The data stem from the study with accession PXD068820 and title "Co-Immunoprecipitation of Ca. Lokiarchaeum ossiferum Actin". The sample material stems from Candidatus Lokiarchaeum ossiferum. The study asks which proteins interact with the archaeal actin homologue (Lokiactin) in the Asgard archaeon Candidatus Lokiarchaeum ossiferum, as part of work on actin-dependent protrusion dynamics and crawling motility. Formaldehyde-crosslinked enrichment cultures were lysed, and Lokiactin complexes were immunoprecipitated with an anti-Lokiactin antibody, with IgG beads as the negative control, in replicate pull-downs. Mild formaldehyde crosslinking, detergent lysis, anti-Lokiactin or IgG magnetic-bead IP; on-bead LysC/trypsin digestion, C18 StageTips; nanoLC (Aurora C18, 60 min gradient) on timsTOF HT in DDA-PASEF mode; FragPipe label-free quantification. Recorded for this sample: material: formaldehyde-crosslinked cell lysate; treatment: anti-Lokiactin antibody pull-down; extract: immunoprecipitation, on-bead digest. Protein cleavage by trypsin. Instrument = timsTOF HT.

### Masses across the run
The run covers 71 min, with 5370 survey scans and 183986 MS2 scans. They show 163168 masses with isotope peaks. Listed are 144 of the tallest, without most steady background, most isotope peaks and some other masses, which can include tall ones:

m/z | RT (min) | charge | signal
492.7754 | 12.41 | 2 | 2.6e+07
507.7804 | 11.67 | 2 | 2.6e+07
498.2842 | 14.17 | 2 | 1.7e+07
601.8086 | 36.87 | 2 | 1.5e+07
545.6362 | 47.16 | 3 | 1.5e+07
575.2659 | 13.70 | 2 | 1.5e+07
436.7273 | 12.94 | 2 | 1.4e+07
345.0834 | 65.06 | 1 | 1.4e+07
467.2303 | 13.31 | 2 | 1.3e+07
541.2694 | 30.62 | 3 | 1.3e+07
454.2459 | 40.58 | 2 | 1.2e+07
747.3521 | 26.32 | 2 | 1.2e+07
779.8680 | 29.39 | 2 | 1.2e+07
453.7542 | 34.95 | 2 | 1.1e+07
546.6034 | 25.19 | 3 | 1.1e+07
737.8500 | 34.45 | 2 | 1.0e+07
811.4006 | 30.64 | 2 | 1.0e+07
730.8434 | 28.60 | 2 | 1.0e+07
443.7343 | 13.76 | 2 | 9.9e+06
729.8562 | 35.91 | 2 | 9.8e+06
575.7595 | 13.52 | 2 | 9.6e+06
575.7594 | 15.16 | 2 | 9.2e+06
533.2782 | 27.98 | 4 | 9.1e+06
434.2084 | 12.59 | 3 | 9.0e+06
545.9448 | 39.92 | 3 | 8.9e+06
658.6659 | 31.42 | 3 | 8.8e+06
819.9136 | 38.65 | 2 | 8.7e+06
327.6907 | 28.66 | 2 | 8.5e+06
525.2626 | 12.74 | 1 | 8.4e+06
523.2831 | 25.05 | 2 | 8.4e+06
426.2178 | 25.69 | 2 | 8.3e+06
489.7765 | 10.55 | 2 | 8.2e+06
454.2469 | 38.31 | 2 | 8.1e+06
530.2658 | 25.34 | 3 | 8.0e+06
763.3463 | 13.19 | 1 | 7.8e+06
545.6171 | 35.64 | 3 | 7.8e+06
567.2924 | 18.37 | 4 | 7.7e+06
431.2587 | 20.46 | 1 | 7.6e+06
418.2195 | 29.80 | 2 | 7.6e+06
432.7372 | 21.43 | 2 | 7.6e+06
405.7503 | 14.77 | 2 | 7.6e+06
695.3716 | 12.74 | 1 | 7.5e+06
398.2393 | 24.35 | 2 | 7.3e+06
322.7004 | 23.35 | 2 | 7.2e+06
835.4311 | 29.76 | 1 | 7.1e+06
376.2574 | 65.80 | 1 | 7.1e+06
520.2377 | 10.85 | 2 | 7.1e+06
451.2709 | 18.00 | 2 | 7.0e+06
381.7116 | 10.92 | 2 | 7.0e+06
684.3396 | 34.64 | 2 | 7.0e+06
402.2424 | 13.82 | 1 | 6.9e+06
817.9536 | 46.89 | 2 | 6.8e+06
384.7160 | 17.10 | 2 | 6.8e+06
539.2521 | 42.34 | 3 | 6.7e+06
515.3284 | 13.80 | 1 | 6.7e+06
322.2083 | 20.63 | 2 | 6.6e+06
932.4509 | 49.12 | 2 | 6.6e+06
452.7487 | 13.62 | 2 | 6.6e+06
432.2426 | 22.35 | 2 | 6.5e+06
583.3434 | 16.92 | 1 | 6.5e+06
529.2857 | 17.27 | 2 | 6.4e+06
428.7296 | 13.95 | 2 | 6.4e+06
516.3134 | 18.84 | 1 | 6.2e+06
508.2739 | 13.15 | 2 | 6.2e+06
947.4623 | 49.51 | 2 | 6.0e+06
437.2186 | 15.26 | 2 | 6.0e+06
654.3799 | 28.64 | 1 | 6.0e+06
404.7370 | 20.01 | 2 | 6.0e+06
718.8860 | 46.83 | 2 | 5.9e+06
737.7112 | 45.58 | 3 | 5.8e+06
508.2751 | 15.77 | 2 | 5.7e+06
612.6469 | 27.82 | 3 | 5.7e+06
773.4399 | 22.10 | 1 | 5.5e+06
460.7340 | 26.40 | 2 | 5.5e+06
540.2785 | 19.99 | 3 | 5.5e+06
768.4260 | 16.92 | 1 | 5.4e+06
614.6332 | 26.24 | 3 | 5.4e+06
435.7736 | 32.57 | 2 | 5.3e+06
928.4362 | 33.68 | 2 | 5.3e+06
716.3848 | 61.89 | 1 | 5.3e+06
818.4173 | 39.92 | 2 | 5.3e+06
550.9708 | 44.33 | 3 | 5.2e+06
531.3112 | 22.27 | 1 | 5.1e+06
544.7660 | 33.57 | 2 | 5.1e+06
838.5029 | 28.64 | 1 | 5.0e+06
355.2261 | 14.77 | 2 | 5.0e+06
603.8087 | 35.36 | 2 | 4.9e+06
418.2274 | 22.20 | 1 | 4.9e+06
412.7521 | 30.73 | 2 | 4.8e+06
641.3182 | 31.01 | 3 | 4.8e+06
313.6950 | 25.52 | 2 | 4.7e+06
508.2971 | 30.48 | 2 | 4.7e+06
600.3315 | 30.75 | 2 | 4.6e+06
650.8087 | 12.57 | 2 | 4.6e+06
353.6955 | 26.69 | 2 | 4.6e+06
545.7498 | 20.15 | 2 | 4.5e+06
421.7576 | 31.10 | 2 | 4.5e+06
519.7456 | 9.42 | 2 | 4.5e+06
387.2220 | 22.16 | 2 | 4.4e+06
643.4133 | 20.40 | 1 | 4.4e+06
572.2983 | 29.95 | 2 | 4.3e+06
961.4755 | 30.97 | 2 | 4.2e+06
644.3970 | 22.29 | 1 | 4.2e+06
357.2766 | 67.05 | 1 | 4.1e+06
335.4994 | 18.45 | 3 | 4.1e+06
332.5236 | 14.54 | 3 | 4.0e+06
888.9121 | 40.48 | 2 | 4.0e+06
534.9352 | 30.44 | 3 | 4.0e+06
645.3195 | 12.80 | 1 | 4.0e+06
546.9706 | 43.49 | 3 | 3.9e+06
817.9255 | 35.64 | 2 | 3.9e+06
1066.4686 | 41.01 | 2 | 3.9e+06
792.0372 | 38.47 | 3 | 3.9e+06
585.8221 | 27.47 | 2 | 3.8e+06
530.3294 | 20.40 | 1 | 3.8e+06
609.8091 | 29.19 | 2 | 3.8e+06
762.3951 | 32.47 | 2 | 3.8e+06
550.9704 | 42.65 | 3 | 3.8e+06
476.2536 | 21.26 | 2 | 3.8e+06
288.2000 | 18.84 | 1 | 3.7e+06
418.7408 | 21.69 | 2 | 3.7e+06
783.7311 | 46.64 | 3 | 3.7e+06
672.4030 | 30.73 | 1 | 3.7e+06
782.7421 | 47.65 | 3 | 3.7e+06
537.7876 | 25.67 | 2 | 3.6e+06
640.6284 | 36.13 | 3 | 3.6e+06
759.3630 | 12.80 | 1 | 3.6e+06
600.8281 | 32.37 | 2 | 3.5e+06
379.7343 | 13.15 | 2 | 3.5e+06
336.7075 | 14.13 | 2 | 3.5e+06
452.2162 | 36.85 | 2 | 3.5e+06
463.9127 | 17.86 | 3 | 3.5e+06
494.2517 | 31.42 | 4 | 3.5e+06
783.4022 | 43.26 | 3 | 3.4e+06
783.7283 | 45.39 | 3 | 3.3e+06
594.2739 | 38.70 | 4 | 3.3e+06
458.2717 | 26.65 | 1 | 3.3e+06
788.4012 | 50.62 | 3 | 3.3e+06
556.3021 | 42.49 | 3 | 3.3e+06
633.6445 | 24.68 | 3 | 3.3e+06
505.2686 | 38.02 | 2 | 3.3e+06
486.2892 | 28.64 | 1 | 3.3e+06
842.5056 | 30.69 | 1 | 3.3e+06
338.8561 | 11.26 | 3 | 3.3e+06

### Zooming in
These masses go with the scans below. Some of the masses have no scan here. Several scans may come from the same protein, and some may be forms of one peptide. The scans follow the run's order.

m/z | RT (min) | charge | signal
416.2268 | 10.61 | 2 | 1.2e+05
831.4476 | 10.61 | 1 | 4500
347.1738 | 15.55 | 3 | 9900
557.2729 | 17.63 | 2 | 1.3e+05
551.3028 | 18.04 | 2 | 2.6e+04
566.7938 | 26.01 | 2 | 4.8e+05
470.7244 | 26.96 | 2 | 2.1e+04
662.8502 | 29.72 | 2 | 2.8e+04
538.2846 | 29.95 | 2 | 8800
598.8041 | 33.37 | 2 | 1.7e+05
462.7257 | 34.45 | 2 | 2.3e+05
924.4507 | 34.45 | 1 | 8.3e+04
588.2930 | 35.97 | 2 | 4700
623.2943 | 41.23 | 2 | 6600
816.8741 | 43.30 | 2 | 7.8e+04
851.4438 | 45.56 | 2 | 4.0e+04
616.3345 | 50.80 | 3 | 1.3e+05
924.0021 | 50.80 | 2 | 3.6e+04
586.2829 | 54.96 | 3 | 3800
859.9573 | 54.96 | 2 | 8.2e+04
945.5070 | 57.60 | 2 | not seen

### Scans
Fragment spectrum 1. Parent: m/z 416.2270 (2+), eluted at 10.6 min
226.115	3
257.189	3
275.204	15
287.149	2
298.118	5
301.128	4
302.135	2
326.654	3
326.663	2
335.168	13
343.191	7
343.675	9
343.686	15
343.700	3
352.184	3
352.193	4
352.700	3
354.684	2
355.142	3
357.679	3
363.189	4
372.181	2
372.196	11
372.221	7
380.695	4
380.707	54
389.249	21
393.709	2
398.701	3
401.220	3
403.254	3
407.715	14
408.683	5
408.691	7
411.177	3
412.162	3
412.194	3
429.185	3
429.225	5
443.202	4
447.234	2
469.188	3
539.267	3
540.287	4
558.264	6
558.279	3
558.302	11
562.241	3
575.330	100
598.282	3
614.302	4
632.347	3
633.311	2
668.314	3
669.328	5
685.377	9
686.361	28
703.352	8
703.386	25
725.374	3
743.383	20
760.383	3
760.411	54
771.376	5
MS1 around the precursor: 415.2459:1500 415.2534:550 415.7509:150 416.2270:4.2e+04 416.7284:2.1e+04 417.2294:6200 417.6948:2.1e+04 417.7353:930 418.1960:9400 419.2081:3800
Ranked matches:
1. AGQWNKK	99%
Source protein: Glyoxylate reductase (NEF87_002044, A0ABY6HQJ2)
Annotated peaks: y2 = 275.204, y3 = 389.249, y4 = 575.330, y5 = 703.386, y5++ = 352.193, y6 = 760.411, y6++ = 380.707, b4 = 443.202, y3-NH3 = 372.221, y4-NH3 = 558.302, y5-NH3 = 686.361, y5-NH3++ = 343.686, y6-NH3 = 743.383, y6-NH3++ = 372.196, b6-NH3 = 668.314, p-NH3++ = 407.715, int(WN) = 301.128, int(QWN) = 429.185, int(WNK) = 429.225

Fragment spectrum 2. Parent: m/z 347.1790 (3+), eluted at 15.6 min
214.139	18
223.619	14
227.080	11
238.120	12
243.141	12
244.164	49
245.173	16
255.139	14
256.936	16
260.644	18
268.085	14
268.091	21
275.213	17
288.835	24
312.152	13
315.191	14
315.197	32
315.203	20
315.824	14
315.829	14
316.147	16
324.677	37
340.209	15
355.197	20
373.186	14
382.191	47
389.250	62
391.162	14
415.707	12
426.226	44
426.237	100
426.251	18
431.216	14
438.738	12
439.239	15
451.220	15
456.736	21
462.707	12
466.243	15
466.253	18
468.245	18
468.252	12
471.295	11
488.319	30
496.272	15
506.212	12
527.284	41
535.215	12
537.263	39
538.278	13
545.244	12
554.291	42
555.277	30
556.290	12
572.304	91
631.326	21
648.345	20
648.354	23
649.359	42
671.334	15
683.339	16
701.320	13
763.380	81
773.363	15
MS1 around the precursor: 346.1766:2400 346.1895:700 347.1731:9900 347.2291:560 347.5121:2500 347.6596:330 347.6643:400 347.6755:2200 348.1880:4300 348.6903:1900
Ranked matches:
1. YIDC[Carbamidomethyl]VNKK	99%
Source protein: Glyoxylate reductase (NEF87_002044, A0ABY6HQJ2)
Annotated peaks: y2 = 275.213, y3 = 389.250, y4 = 488.319, y5 = 648.345, y5++ = 324.677, y6 = 763.380, y6++ = 382.191, y7++ = 438.738, y4-NH3 = 471.295, y5-NH3 = 631.326, y6-H2O++ = 373.186

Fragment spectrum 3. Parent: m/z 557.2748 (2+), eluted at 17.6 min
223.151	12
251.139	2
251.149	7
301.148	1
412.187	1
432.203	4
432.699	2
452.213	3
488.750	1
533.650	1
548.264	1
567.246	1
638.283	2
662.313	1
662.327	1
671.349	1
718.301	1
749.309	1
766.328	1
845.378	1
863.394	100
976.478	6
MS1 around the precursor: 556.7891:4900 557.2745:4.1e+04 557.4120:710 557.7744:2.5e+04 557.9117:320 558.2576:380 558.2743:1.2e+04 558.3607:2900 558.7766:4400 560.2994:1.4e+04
Ranked matches:
1. HIPQADSSMK	99%
Source protein: Glyoxylate reductase (NEF87_002044, A0ABY6HQJ2)
Annotated peaks: y4 = 452.213, y5 = 567.246, y6 = 638.283, y7 = 766.328, y8 = 863.394, y8++ = 432.203, y9 = 976.478, y9++ = 488.750, b2 = 251.149, b6 = 662.327, y7-NH3 = 749.309, y8-H2O = 845.378, a2 = 223.151, p-H2O++ = 548.264, int(PQAD) = 412.187

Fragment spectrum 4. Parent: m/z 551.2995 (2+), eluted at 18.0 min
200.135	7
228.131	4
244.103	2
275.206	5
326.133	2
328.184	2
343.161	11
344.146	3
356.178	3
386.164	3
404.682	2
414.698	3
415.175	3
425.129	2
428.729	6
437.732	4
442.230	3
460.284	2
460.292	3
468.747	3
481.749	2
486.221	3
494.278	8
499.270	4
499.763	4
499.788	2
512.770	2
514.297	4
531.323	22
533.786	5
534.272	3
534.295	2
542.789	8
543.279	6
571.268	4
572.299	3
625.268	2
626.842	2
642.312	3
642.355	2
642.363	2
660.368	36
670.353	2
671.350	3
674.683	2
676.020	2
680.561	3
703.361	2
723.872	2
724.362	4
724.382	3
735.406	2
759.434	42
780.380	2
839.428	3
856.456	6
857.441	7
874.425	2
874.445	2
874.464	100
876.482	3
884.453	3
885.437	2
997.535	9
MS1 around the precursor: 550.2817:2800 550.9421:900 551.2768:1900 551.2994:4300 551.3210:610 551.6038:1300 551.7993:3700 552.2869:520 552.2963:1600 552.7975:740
Ranked matches:
1. NIDVEAANKK	99%
Source protein: Glyoxylate reductase (NEF87_002044, A0ABY6HQJ2)
Annotated peaks: y2 = 275.206, y4 = 460.284, y5 = 531.323, y6 = 660.368, y7 = 759.434, y8 = 874.464, y8++ = 437.732, y9++ = 494.278, b2 = 228.131, b3 = 343.161, b4 = 442.230, b5 = 571.268, b6 = 642.312, y5-NH3 = 514.297, y6-H2O = 642.355, y8-H2O = 856.456, y8-NH3 = 857.441, y8-H2O++ = 428.729, b3-NH3 = 326.133, a5 = 543.279, p-NH3++ = 542.789, int(IDV) = 328.184, int(DVE) = 344.146, int(EAAN) = 386.164

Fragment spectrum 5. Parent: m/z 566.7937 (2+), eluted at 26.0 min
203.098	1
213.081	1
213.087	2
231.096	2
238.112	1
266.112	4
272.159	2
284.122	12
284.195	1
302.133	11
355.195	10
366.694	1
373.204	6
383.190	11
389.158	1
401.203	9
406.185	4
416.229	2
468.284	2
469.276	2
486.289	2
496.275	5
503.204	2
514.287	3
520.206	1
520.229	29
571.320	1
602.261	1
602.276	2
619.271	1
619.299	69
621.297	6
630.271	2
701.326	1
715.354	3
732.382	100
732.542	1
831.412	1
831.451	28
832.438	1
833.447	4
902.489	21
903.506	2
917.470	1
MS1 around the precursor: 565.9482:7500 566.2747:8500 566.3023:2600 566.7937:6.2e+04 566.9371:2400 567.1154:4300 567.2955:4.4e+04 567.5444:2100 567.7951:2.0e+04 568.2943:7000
Ranked matches:
1. ETAVIVNC[Carbamidomethyl]AR	99%
Source protein: Glyoxylate reductase (NEF87_002044, A0ABY6HQJ2)
Annotated peaks: y3 = 406.185, y4 = 520.229, y5 = 619.299, y6 = 732.382, y6++ = 366.694, y7 = 831.451, y7++ = 416.229, y8 = 902.489, b2 = 231.096, b3 = 302.133, b4 = 401.203, b5 = 514.287, y3-NH3 = 389.158, y4-NH3 = 503.204, y5-NH3 = 602.276, y6-NH3 = 715.354, b2-H2O = 213.087, b3-H2O = 284.122, b4-H2O = 383.190, b5-H2O = 496.275, a5 = 486.289, int(TAV) = 272.159, int(AVI) = 284.195

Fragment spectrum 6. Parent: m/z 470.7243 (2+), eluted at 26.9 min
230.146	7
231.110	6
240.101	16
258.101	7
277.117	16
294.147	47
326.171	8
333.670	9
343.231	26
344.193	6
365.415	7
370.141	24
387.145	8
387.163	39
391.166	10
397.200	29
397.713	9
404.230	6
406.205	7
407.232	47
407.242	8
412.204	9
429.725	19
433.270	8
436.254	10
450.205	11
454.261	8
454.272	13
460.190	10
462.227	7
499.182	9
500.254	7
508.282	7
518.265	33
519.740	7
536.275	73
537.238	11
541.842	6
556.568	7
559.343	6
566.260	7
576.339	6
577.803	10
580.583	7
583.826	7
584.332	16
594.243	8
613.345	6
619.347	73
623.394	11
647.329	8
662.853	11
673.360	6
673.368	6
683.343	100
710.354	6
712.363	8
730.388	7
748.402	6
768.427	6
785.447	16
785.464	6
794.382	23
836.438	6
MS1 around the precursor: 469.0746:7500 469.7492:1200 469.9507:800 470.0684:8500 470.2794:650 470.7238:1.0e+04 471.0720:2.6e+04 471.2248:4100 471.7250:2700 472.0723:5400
Ranked matches:
1. EQFEIM[Oxidation]K	99%
Source protein: Glyoxylate reductase (NEF87_002044, A0ABY6HQJ2)
Annotated peaks: y2 = 294.147, y3 = 407.232, y4 = 536.275, y5 = 683.343, y6++ = 406.205, y3-CH4SO = 343.231, y4-H2O = 518.265, y5-CH4SO = 619.347, y6-NH3 = 794.382, y6-H2O++ = 397.200, b2-H2O = 240.101, b3-H2O = 387.163, int(FE) = 277.117, int(FEIM[Oxidation]) = 537.238

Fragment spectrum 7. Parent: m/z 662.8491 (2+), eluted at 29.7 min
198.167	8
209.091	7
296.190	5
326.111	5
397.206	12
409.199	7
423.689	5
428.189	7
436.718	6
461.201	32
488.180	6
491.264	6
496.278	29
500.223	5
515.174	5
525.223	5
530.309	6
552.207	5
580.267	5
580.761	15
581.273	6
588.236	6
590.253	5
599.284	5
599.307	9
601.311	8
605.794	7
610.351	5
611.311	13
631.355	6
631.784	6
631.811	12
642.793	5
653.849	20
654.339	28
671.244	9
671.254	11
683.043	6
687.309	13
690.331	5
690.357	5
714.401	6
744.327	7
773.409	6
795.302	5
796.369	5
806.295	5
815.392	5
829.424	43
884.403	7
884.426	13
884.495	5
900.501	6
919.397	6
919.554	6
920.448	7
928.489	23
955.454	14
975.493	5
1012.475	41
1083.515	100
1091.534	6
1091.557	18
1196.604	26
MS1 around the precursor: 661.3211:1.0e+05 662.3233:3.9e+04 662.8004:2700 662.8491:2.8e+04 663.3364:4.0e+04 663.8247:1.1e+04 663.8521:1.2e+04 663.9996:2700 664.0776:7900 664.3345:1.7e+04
Ranked matches:
1. KIAGAC[Carbamidomethyl]IDVYSK	99%
Source protein: Glyoxylate reductase (NEF87_002044, A0ABY6HQJ2)
Annotated peaks: y3 = 397.206, y4 = 496.278, y5 = 611.311, y7 = 884.426, y8 = 955.454, y9 = 1012.475, y10 = 1083.515, y11 = 1196.604, b6 = 601.311, b7 = 714.401, b8 = 829.424, b9 = 928.489, b10 = 1091.557, b11-NH3++ = 581.273, a9 = 900.501, p-H2O++ = 653.849, p-NH3++ = 654.339

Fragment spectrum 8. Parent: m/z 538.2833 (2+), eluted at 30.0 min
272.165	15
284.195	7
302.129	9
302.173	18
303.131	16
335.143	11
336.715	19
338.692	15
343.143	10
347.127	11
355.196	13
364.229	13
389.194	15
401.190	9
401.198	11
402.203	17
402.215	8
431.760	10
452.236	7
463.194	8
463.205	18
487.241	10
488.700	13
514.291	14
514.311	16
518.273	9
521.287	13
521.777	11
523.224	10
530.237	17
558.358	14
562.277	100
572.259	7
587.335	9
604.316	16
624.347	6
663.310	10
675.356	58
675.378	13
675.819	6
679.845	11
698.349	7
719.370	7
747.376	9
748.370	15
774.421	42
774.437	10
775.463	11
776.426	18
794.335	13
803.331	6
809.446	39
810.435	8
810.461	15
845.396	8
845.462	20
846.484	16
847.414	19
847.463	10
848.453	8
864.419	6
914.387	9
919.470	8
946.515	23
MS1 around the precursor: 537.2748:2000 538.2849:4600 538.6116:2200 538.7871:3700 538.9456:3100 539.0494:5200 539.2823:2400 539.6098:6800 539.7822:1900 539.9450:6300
Against scan 5, the neutral mass is about 57.02 Da lighter. Shared peaks include that scan's b3, b4 and b5. Moved by the same mass: that scan's y4 to 463.205, y5 to 562.277, y6 to 675.356, y7 to 774.437, y8 to 845.462.
Ranked matches:
1. ETAVIVNCAR	99%
Source protein: Glyoxylate reductase (NEF87_002044, A0ABY6HQJ2)
Annotated peaks: y4 = 463.205, y5 = 562.277, y6 = 675.356, y7 = 774.437, y8 = 845.462, y9 = 946.515, b3 = 302.129, b4 = 401.198, b5 = 514.291, int(AVI) = 284.195

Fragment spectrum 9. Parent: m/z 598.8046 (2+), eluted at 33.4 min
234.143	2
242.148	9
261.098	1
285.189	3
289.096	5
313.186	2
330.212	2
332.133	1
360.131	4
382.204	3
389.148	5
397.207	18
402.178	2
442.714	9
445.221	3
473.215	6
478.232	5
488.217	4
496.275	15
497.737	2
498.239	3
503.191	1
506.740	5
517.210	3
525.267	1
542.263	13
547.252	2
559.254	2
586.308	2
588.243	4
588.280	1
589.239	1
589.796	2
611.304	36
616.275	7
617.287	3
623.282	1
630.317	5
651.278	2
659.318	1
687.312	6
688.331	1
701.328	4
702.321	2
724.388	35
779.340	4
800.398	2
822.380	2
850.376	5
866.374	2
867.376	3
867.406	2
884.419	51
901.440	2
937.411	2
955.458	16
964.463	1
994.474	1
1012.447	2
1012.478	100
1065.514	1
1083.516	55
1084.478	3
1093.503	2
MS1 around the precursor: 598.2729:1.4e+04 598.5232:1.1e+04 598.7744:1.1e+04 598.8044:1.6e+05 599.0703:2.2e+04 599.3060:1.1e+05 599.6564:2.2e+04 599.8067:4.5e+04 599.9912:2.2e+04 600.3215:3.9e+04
Relative to scan 7, the neutral mass is about 128.09 Da lighter. Shared peaks include scan 7's y3, y4, y5, y7, y8, y9 and y10. Shifted by that mass: scan 7's b6 to 473.215 (b5 here), b7 to 586.308 (b6 here), b8 to 701.328 (b7 here), b9 to 800.398 (b8 here).
Ranked matches:
1. IAGAC[Carbamidomethyl]IDVYSK	99%
Source protein: Glyoxylate reductase (NEF87_002044, A0ABY6HQJ2)
Annotated peaks: y2 = 234.143, y3 = 397.207, y4 = 496.275, y5 = 611.304, y6 = 724.388, y7 = 884.419, y7++ = 442.714, y8 = 955.458, y8++ = 478.232, y9 = 1012.478, y9++ = 506.740, y10 = 1083.516, y10++ = 542.263, b3 = 242.148, b4 = 313.186, b5 = 473.215, b6 = 586.308, b7 = 701.328, b8 = 800.398, y7-NH3 = 867.406, y9-H2O = 994.474, y9-H2O++ = 497.737, y10-H2O = 1065.514, a5 = 445.221, p-H2O++ = 589.796, int(GAC[Carbamidomethyl]) = 289.096, int(AGAC[Carbamidomethyl]) = 360.131, int(C[Carbamidomethyl]ID) = 389.148, int(GAC[Carbamidomethyl]I) = 402.178, int(C[Carbamidomethyl]IDV) = 488.217

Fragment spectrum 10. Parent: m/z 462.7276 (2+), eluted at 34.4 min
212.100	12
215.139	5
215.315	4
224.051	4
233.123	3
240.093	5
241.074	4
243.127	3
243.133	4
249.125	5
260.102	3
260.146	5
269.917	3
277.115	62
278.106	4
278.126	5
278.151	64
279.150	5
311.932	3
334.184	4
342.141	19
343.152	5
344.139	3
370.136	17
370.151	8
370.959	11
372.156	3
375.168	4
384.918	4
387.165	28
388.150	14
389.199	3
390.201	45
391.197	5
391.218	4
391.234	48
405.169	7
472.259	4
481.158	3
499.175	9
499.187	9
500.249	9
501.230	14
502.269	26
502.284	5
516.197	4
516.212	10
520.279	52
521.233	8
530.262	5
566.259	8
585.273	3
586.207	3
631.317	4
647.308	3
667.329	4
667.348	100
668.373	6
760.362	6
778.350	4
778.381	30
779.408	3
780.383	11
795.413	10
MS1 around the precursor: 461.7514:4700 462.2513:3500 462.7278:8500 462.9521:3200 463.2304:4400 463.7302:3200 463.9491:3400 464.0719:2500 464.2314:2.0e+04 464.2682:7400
Relative to scan 6, this peptide measures about 15.99 Da lighter. Moved by the same mass: scan 6's y2 to 278.151, y3 to 391.234, y4 to 520.279, y5 to 667.348.
Ranked matches:
1. EQFEIMK	99%
Source protein: Glyoxylate reductase (NEF87_002044, A0ABY6HQJ2)
Annotated peaks: y2 = 278.151, y3 = 391.234, y4 = 520.279, y5 = 667.348, y5++ = 334.184, y6 = 795.413, b3 = 405.169, b5 = 647.308, b6 = 778.350, y4-H2O = 502.269, y6-NH3 = 778.381, y6-H2O++ = 389.199, b2-H2O = 240.093, b3-H2O = 387.165, b3-NH3 = 388.150, b4-H2O = 516.212, int(EI-CO) = 215.139, int(EI) = 243.133, int(FEI) = 390.201

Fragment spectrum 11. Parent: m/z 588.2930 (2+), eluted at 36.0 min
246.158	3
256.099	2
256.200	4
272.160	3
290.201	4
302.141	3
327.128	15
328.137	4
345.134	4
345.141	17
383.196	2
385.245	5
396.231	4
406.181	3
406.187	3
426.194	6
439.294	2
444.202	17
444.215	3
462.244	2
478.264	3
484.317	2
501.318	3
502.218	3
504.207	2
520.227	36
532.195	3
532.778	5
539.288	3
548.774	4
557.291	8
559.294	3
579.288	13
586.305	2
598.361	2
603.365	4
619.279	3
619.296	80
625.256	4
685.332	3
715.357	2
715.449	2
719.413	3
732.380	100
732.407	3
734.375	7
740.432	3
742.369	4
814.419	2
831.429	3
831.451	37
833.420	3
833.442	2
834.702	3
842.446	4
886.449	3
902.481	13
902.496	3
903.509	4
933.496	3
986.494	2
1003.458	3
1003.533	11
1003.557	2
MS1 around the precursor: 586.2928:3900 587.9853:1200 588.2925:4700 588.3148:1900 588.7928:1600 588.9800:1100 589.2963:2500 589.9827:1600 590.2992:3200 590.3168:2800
Relative to scan 5, the neutral mass is about 43.00 Da heavier. Recurring here: scan 5's y3, y4, y5, y6, y7 and y8. Moved by the same mass: scan 5's b3 to 345.141, b5 to 557.291.
Ranked matches:
1. [Carbamyl]-ETAVIVNC[Carbamidomethyl]AR	85%
2. anything else	15%
Source protein: Glyoxylate reductase (NEF87_002044, A0ABY6HQJ2)
Annotated peaks: y2 = 246.158, y3 = 406.187, y4 = 520.227, y5 = 619.296, y6 = 732.380, y7 = 831.451, y8 = 902.481, y9 = 1003.533, b3 = 345.141, b4 = 444.215, b5 = 557.291, y4-H2O = 502.218, y6-NH3 = 715.357, y7-NH3 = 814.419, y9-NH3 = 986.494, b3-H2O = 327.128, b4-H2O = 426.194, b5-H2O = 539.288, p-H2O++ = 579.288, int(TAV) = 272.160, int(TAVI) = 385.245

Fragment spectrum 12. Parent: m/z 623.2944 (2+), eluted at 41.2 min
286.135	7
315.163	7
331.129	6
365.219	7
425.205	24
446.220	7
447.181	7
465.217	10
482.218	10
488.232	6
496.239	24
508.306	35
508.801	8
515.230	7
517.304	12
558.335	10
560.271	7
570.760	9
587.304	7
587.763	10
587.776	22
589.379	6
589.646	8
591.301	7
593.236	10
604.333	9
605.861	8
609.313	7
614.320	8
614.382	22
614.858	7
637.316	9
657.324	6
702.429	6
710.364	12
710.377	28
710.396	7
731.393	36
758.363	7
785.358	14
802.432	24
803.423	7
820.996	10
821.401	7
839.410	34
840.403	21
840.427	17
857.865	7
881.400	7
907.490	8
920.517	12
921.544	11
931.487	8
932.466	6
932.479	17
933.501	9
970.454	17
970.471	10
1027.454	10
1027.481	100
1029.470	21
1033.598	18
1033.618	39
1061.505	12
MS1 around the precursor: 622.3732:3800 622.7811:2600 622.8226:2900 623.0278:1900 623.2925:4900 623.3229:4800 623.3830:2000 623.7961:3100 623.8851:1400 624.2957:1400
Ranked matches:
1. AFGMETIAYDK	99%
Source protein: Glyoxylate reductase (NEF87_002044, A0ABY6HQJ2)
Annotated peaks: y3 = 425.205, y4 = 496.239, y5 = 609.313, y6 = 710.377, y7 = 839.410, y8 = 970.454, y9 = 1027.481, y10++ = 587.776, b8 = 821.401

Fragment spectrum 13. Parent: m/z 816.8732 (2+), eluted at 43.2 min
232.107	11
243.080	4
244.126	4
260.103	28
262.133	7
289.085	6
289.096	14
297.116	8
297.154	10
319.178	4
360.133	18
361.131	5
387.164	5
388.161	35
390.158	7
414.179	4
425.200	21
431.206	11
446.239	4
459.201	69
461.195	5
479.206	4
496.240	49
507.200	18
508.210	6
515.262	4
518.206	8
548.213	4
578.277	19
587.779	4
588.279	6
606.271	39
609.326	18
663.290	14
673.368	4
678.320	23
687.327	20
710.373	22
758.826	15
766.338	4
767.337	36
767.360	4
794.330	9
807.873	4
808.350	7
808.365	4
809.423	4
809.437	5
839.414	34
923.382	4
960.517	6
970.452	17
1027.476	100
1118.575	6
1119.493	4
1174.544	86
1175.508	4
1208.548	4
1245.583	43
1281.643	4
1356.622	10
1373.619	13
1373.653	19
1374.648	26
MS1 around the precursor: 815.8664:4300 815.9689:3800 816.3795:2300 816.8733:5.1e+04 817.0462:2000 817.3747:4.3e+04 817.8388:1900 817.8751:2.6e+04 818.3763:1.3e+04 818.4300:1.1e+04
Compared with scan 12, the neutral mass is about 387.16 Da heavier. The peaks in common include that scan's y3, y4, y5, y6, y7, y8, y9 and y10++. Shifted by that mass: that scan's b8 to 1208.548 (b11 here).
Ranked matches:
1. VC[Carbamidomethyl]QAFGMETIAYDK	99%
Source protein: Glyoxylate reductase (NEF87_002044, A0ABY6HQJ2)
Annotated peaks: y3 = 425.200, y4 = 496.240, y5 = 609.326, y6 = 710.373, y7 = 839.414, y8 = 970.452, y9 = 1027.476, y10 = 1174.544, y10++ = 587.779, y11 = 1245.583, y12 = 1373.653, y12++ = 687.327, y13++ = 767.337, b2 = 260.103, b3 = 388.161, b4 = 459.201, b5 = 606.271, b6 = 663.290, b7 = 794.330, b8 = 923.382, b11 = 1208.548, y2-H2O = 244.126, y4-NH3 = 479.206, y12-NH3 = 1356.622, y12-H2O++ = 678.320, y13-NH3++ = 758.826, b10-H2O = 1119.493, a2 = 232.107, a4 = 431.206, a5 = 578.277, a7 = 766.338, p-H2O++ = 807.873, p-NH3++ = 808.365, int(C[Carbamidomethyl]Q) = 289.096, int(C[Carbamidomethyl]QA) = 360.133, int(C[Carbamidomethyl]QAF) = 507.200, y12 13C = 1374.648

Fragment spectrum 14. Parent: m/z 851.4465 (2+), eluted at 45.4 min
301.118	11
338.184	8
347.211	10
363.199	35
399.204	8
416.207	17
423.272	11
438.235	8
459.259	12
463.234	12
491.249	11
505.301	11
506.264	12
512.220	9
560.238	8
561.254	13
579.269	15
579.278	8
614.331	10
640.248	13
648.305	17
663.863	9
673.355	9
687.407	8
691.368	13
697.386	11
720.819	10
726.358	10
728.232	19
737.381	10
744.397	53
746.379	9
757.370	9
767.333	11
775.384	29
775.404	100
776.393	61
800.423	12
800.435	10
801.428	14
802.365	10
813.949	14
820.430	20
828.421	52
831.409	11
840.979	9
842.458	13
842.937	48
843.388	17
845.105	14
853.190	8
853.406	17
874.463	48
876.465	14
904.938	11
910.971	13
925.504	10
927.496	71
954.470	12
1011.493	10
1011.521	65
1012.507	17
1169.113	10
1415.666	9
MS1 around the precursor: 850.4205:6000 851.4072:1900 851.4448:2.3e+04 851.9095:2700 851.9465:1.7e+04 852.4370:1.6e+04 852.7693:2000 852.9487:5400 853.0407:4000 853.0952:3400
Ranked matches:
1. VDYLSLHVPVTDSTR	99%
Source protein: Glyoxylate reductase (NEF87_002044, A0ABY6HQJ2)
Annotated peaks: y3 = 363.199, y5 = 579.269, y7 = 775.404, y8 = 874.463, y9 = 1011.521, y9++ = 506.264, y13++ = 744.397, b4 = 491.249, b6 = 691.368, b7 = 828.421, b8 = 927.496, y5-H2O = 561.254, b6-H2O = 673.355, a7 = 800.435, p-NH3++ = 842.937, int(SLH) = 338.184

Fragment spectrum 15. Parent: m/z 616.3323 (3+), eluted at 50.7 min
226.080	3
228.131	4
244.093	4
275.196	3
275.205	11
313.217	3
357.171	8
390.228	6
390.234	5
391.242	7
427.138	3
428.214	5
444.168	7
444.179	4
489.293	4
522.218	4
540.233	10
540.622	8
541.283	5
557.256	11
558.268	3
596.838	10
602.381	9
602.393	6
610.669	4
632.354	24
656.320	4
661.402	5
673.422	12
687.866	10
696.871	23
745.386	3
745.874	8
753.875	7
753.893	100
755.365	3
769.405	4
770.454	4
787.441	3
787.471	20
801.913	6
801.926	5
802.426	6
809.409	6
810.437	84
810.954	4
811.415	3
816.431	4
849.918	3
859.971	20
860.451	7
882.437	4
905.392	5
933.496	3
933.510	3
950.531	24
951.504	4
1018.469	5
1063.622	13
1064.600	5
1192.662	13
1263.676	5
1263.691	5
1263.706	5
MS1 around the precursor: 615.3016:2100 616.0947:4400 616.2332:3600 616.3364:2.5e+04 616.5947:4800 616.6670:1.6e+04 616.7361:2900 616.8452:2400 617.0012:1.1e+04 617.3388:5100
Ranked matches:
1. GAVINEAELYNALVDKK	99%
Source protein: Glyoxylate reductase (NEF87_002044, A0ABY6HQJ2)
Annotated peaks: y2 = 275.205, y3 = 390.234, y5 = 602.381, y6 = 673.422, y7 = 787.471, y8 = 950.531, y9 = 1063.622, y10 = 1192.662, y10++ = 596.838, y11 = 1263.691, y11++ = 632.354, y12++ = 696.871, y13++ = 753.893, y14++ = 810.437, y14+++ = 540.622, y15++ = 859.971, b3 = 228.131, y7-NH3 = 770.454, y8-NH3 = 933.510, y12-H2O++ = 687.866, y13-NH3++ = 745.386, y14-NH3++ = 801.926, p-NH3+++ = 610.669, int(NE-H2O) = 226.080, int(NE) = 244.093, int(INEA) = 428.214, y14-NH3++ 13C = 802.426

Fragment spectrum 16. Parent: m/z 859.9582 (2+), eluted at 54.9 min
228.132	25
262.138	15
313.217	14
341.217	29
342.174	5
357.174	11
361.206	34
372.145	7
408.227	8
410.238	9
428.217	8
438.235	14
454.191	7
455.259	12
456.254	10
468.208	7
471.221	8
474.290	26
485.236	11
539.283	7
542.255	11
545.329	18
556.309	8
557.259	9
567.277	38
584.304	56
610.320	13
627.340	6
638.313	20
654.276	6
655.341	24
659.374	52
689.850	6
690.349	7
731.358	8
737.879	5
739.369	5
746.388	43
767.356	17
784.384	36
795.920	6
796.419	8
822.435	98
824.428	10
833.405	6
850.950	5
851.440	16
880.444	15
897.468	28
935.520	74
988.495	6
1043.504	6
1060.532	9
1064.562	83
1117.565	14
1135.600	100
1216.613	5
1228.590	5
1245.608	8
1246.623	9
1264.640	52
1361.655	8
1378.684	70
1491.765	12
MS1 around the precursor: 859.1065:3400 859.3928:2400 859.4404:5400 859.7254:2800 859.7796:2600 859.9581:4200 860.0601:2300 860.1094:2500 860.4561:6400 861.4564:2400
Against scan 15, this peptide measures about 128.07 Da lighter. The peaks in common include that scan's b3. Moved by the same mass, divided by the ion's charge: that scan's y11 to 1135.600 (y10 here), y13++ to 689.850 (y12++ here), y14++ to 746.388 (y13++ here), y15++ to 795.920 (y14++ here).
Ranked matches:
1. GAVINEAELYNALVDK	99%
Source protein: Glyoxylate reductase (NEF87_002044, A0ABY6HQJ2)
Annotated peaks: y2 = 262.138, y3 = 361.206, y4 = 474.290, y5 = 545.329, y6 = 659.374, y7 = 822.435, y8 = 935.520, y9 = 1064.562, y10 = 1135.600, y11 = 1264.640, y12 = 1378.684, y12++ = 689.850, y13 = 1491.765, y13++ = 746.388, y14++ = 795.920, b3 = 228.132, b4 = 341.217, b5 = 455.259, b6 = 584.304, b7 = 655.341, b8 = 784.384, b9 = 897.468, b10 = 1060.532, b12 = 1245.608, y11-H2O = 1246.623, y12-NH3 = 1361.655, y13-NH3++ = 737.879, b5-NH3 = 438.235, b6-NH3 = 567.277, b7-NH3 = 638.313, b8-NH3 = 767.356, b9-NH3 = 880.444, b10-NH3 = 1043.504, b12-NH3 = 1228.590, a6 = 556.309, p-H2O++ = 850.950, p-NH3++ = 851.440, int(INE) = 357.174, int(INEA) = 428.217, y12++ 13C = 690.349, y14++ 13C = 796.419

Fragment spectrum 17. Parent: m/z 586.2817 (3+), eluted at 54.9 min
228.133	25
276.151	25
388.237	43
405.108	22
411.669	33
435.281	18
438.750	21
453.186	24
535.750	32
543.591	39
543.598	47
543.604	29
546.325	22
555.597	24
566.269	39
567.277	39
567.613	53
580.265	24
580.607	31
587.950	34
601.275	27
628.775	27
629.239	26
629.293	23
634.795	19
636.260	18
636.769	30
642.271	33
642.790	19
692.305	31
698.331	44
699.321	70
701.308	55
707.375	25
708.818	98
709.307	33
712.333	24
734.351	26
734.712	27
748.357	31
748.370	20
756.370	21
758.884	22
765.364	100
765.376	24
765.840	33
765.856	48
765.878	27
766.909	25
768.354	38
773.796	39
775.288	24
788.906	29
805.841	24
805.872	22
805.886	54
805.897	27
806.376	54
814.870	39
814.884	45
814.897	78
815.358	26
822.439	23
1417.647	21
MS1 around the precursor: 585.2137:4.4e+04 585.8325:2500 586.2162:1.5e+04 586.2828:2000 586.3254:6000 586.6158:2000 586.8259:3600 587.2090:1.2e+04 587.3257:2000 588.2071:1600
Ranked matches:
1. GAVINEAELYNALVDK plus a calcium ion in place of two protons (+37.947 Da), site not determined	25%
2. anything else	75%
Source protein: Glyoxylate reductase (NEF87_002044, A0ABY6HQJ2), if the peptide is right
Annotated peaks: y7 = 822.439, y12++ = 708.818, y13++ = 765.364, y14++ = 814.897, y14+++ = 543.598, y15+++ = 567.277, b3 = 228.133, y11-H2O++ = 642.790, y14-H2O++ = 805.886, y14-NH3++ = 806.376, p-NH3+++ = 580.607, y15+++ 13C = 567.613

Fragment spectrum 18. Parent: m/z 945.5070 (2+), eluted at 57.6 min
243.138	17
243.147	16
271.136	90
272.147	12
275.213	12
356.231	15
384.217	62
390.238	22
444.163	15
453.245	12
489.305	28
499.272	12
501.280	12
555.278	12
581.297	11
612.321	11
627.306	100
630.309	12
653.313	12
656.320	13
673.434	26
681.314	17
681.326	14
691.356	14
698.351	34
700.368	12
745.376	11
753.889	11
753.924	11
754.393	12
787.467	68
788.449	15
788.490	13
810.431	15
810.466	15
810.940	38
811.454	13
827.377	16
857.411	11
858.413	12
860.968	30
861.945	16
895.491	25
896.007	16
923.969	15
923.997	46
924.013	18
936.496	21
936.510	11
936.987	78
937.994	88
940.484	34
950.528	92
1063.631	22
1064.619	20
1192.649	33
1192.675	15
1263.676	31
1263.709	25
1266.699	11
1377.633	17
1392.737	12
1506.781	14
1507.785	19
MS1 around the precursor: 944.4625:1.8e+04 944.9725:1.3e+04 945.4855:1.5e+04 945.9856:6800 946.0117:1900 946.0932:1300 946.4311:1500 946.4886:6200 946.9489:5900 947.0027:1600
Against scan 15, the neutral mass is about 43.02 Da heavier. Recurring here: that scan's y6, y7, y8, y9, y10, y11, y13++ and y14++.
Ranked matches:
1. [Carbamyl]-GAVINEAELYNALVDKK	90%
Source protein: Glyoxylate reductase (NEF87_002044, A0ABY6HQJ2)
Annotated peaks: y2 = 275.213, y3 = 390.238, y4 = 489.305, y6 = 673.434, y7 = 787.467, y8 = 950.528, y9 = 1063.631, y10 = 1192.649, y11 = 1263.709, y12 = 1392.737, y13 = 1506.781, y13++ = 753.889, y14++ = 810.431, y16++ = 895.491, b3 = 271.136, b4 = 384.217, b6 = 627.306, b7 = 698.351, b8 = 827.377, b9 = 940.484, y13-NH3++ = 745.376, b7-NH3 = 681.326, a3 = 243.147, a4 = 356.231, p-H2O++ = 936.496, p-NH3++ = 936.987, y13++ 13C = 754.393, y13 13C = 1507.785

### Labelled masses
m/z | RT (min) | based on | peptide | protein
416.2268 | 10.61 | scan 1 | AGQWNKK | Glyoxylate reductase (A0ABY6HQJ2)
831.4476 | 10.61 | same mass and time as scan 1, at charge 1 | AGQWNKK | Glyoxylate reductase (A0ABY6HQJ2)
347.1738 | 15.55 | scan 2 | YIDC[Carbamidomethyl]VNKK | Glyoxylate reductase (A0ABY6HQJ2)
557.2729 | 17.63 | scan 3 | HIPQADSSMK | Glyoxylate reductase (A0ABY6HQJ2)
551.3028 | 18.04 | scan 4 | NIDVEAANKK | Glyoxylate reductase (A0ABY6HQJ2)
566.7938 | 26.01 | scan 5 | ETAVIVNC[Carbamidomethyl]AR | Glyoxylate reductase (A0ABY6HQJ2)
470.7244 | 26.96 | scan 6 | EQFEIM[Oxidation]K | Glyoxylate reductase (A0ABY6HQJ2)
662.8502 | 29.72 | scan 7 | KIAGAC[Carbamidomethyl]IDVYSK | Glyoxylate reductase (A0ABY6HQJ2)
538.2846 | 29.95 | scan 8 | ETAVIVNCAR | Glyoxylate reductase (A0ABY6HQJ2)
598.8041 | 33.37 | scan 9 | IAGAC[Carbamidomethyl]IDVYSK | Glyoxylate reductase (A0ABY6HQJ2)
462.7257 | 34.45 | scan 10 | EQFEIMK | Glyoxylate reductase (A0ABY6HQJ2)
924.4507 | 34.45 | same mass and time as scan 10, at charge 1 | EQFEIMK | Glyoxylate reductase (A0ABY6HQJ2)
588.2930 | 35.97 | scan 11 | [Carbamyl]-ETAVIVNC[Carbamidomethyl]AR | Glyoxylate reductase (A0ABY6HQJ2)
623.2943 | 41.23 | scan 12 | AFGMETIAYDK | Glyoxylate reductase (A0ABY6HQJ2)
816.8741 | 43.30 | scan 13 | VC[Carbamidomethyl]QAFGMETIAYDK | Glyoxylate reductase (A0ABY6HQJ2)
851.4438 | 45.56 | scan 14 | VDYLSLHVPVTDSTR | Glyoxylate reductase (A0ABY6HQJ2)
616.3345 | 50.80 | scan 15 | GAVINEAELYNALVDKK | Glyoxylate reductase (A0ABY6HQJ2)
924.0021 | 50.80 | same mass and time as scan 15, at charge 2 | GAVINEAELYNALVDKK | Glyoxylate reductase (A0ABY6HQJ2)
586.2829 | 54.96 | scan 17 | GAVINEAELYNALVDK and a calcium ion in place of two protons (+37.947 Da), position not fixed by the fragments (only a guess) | Glyoxylate reductase (A0ABY6HQJ2), if the peptide is right
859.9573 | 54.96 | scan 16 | GAVINEAELYNALVDK | Glyoxylate reductase (A0ABY6HQJ2)
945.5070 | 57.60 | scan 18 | [Carbamyl]-GAVINEAELYNALVDKK | Glyoxylate reductase (A0ABY6HQJ2)

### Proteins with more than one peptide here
- Scans 1, 2, 3, 4, 5, 6, 7, 8, 9, 10, 11, 12, 13, 14, 15, 16 and 18: 13 peptides of Glyoxylate reductase (NEF87_002044, A0ABY6HQJ2). These scans cover residues 81-90, 119-135, 162-175, 200-214, 220-264 and 314-321 of its 325 residues. Scan 17 may belong here too.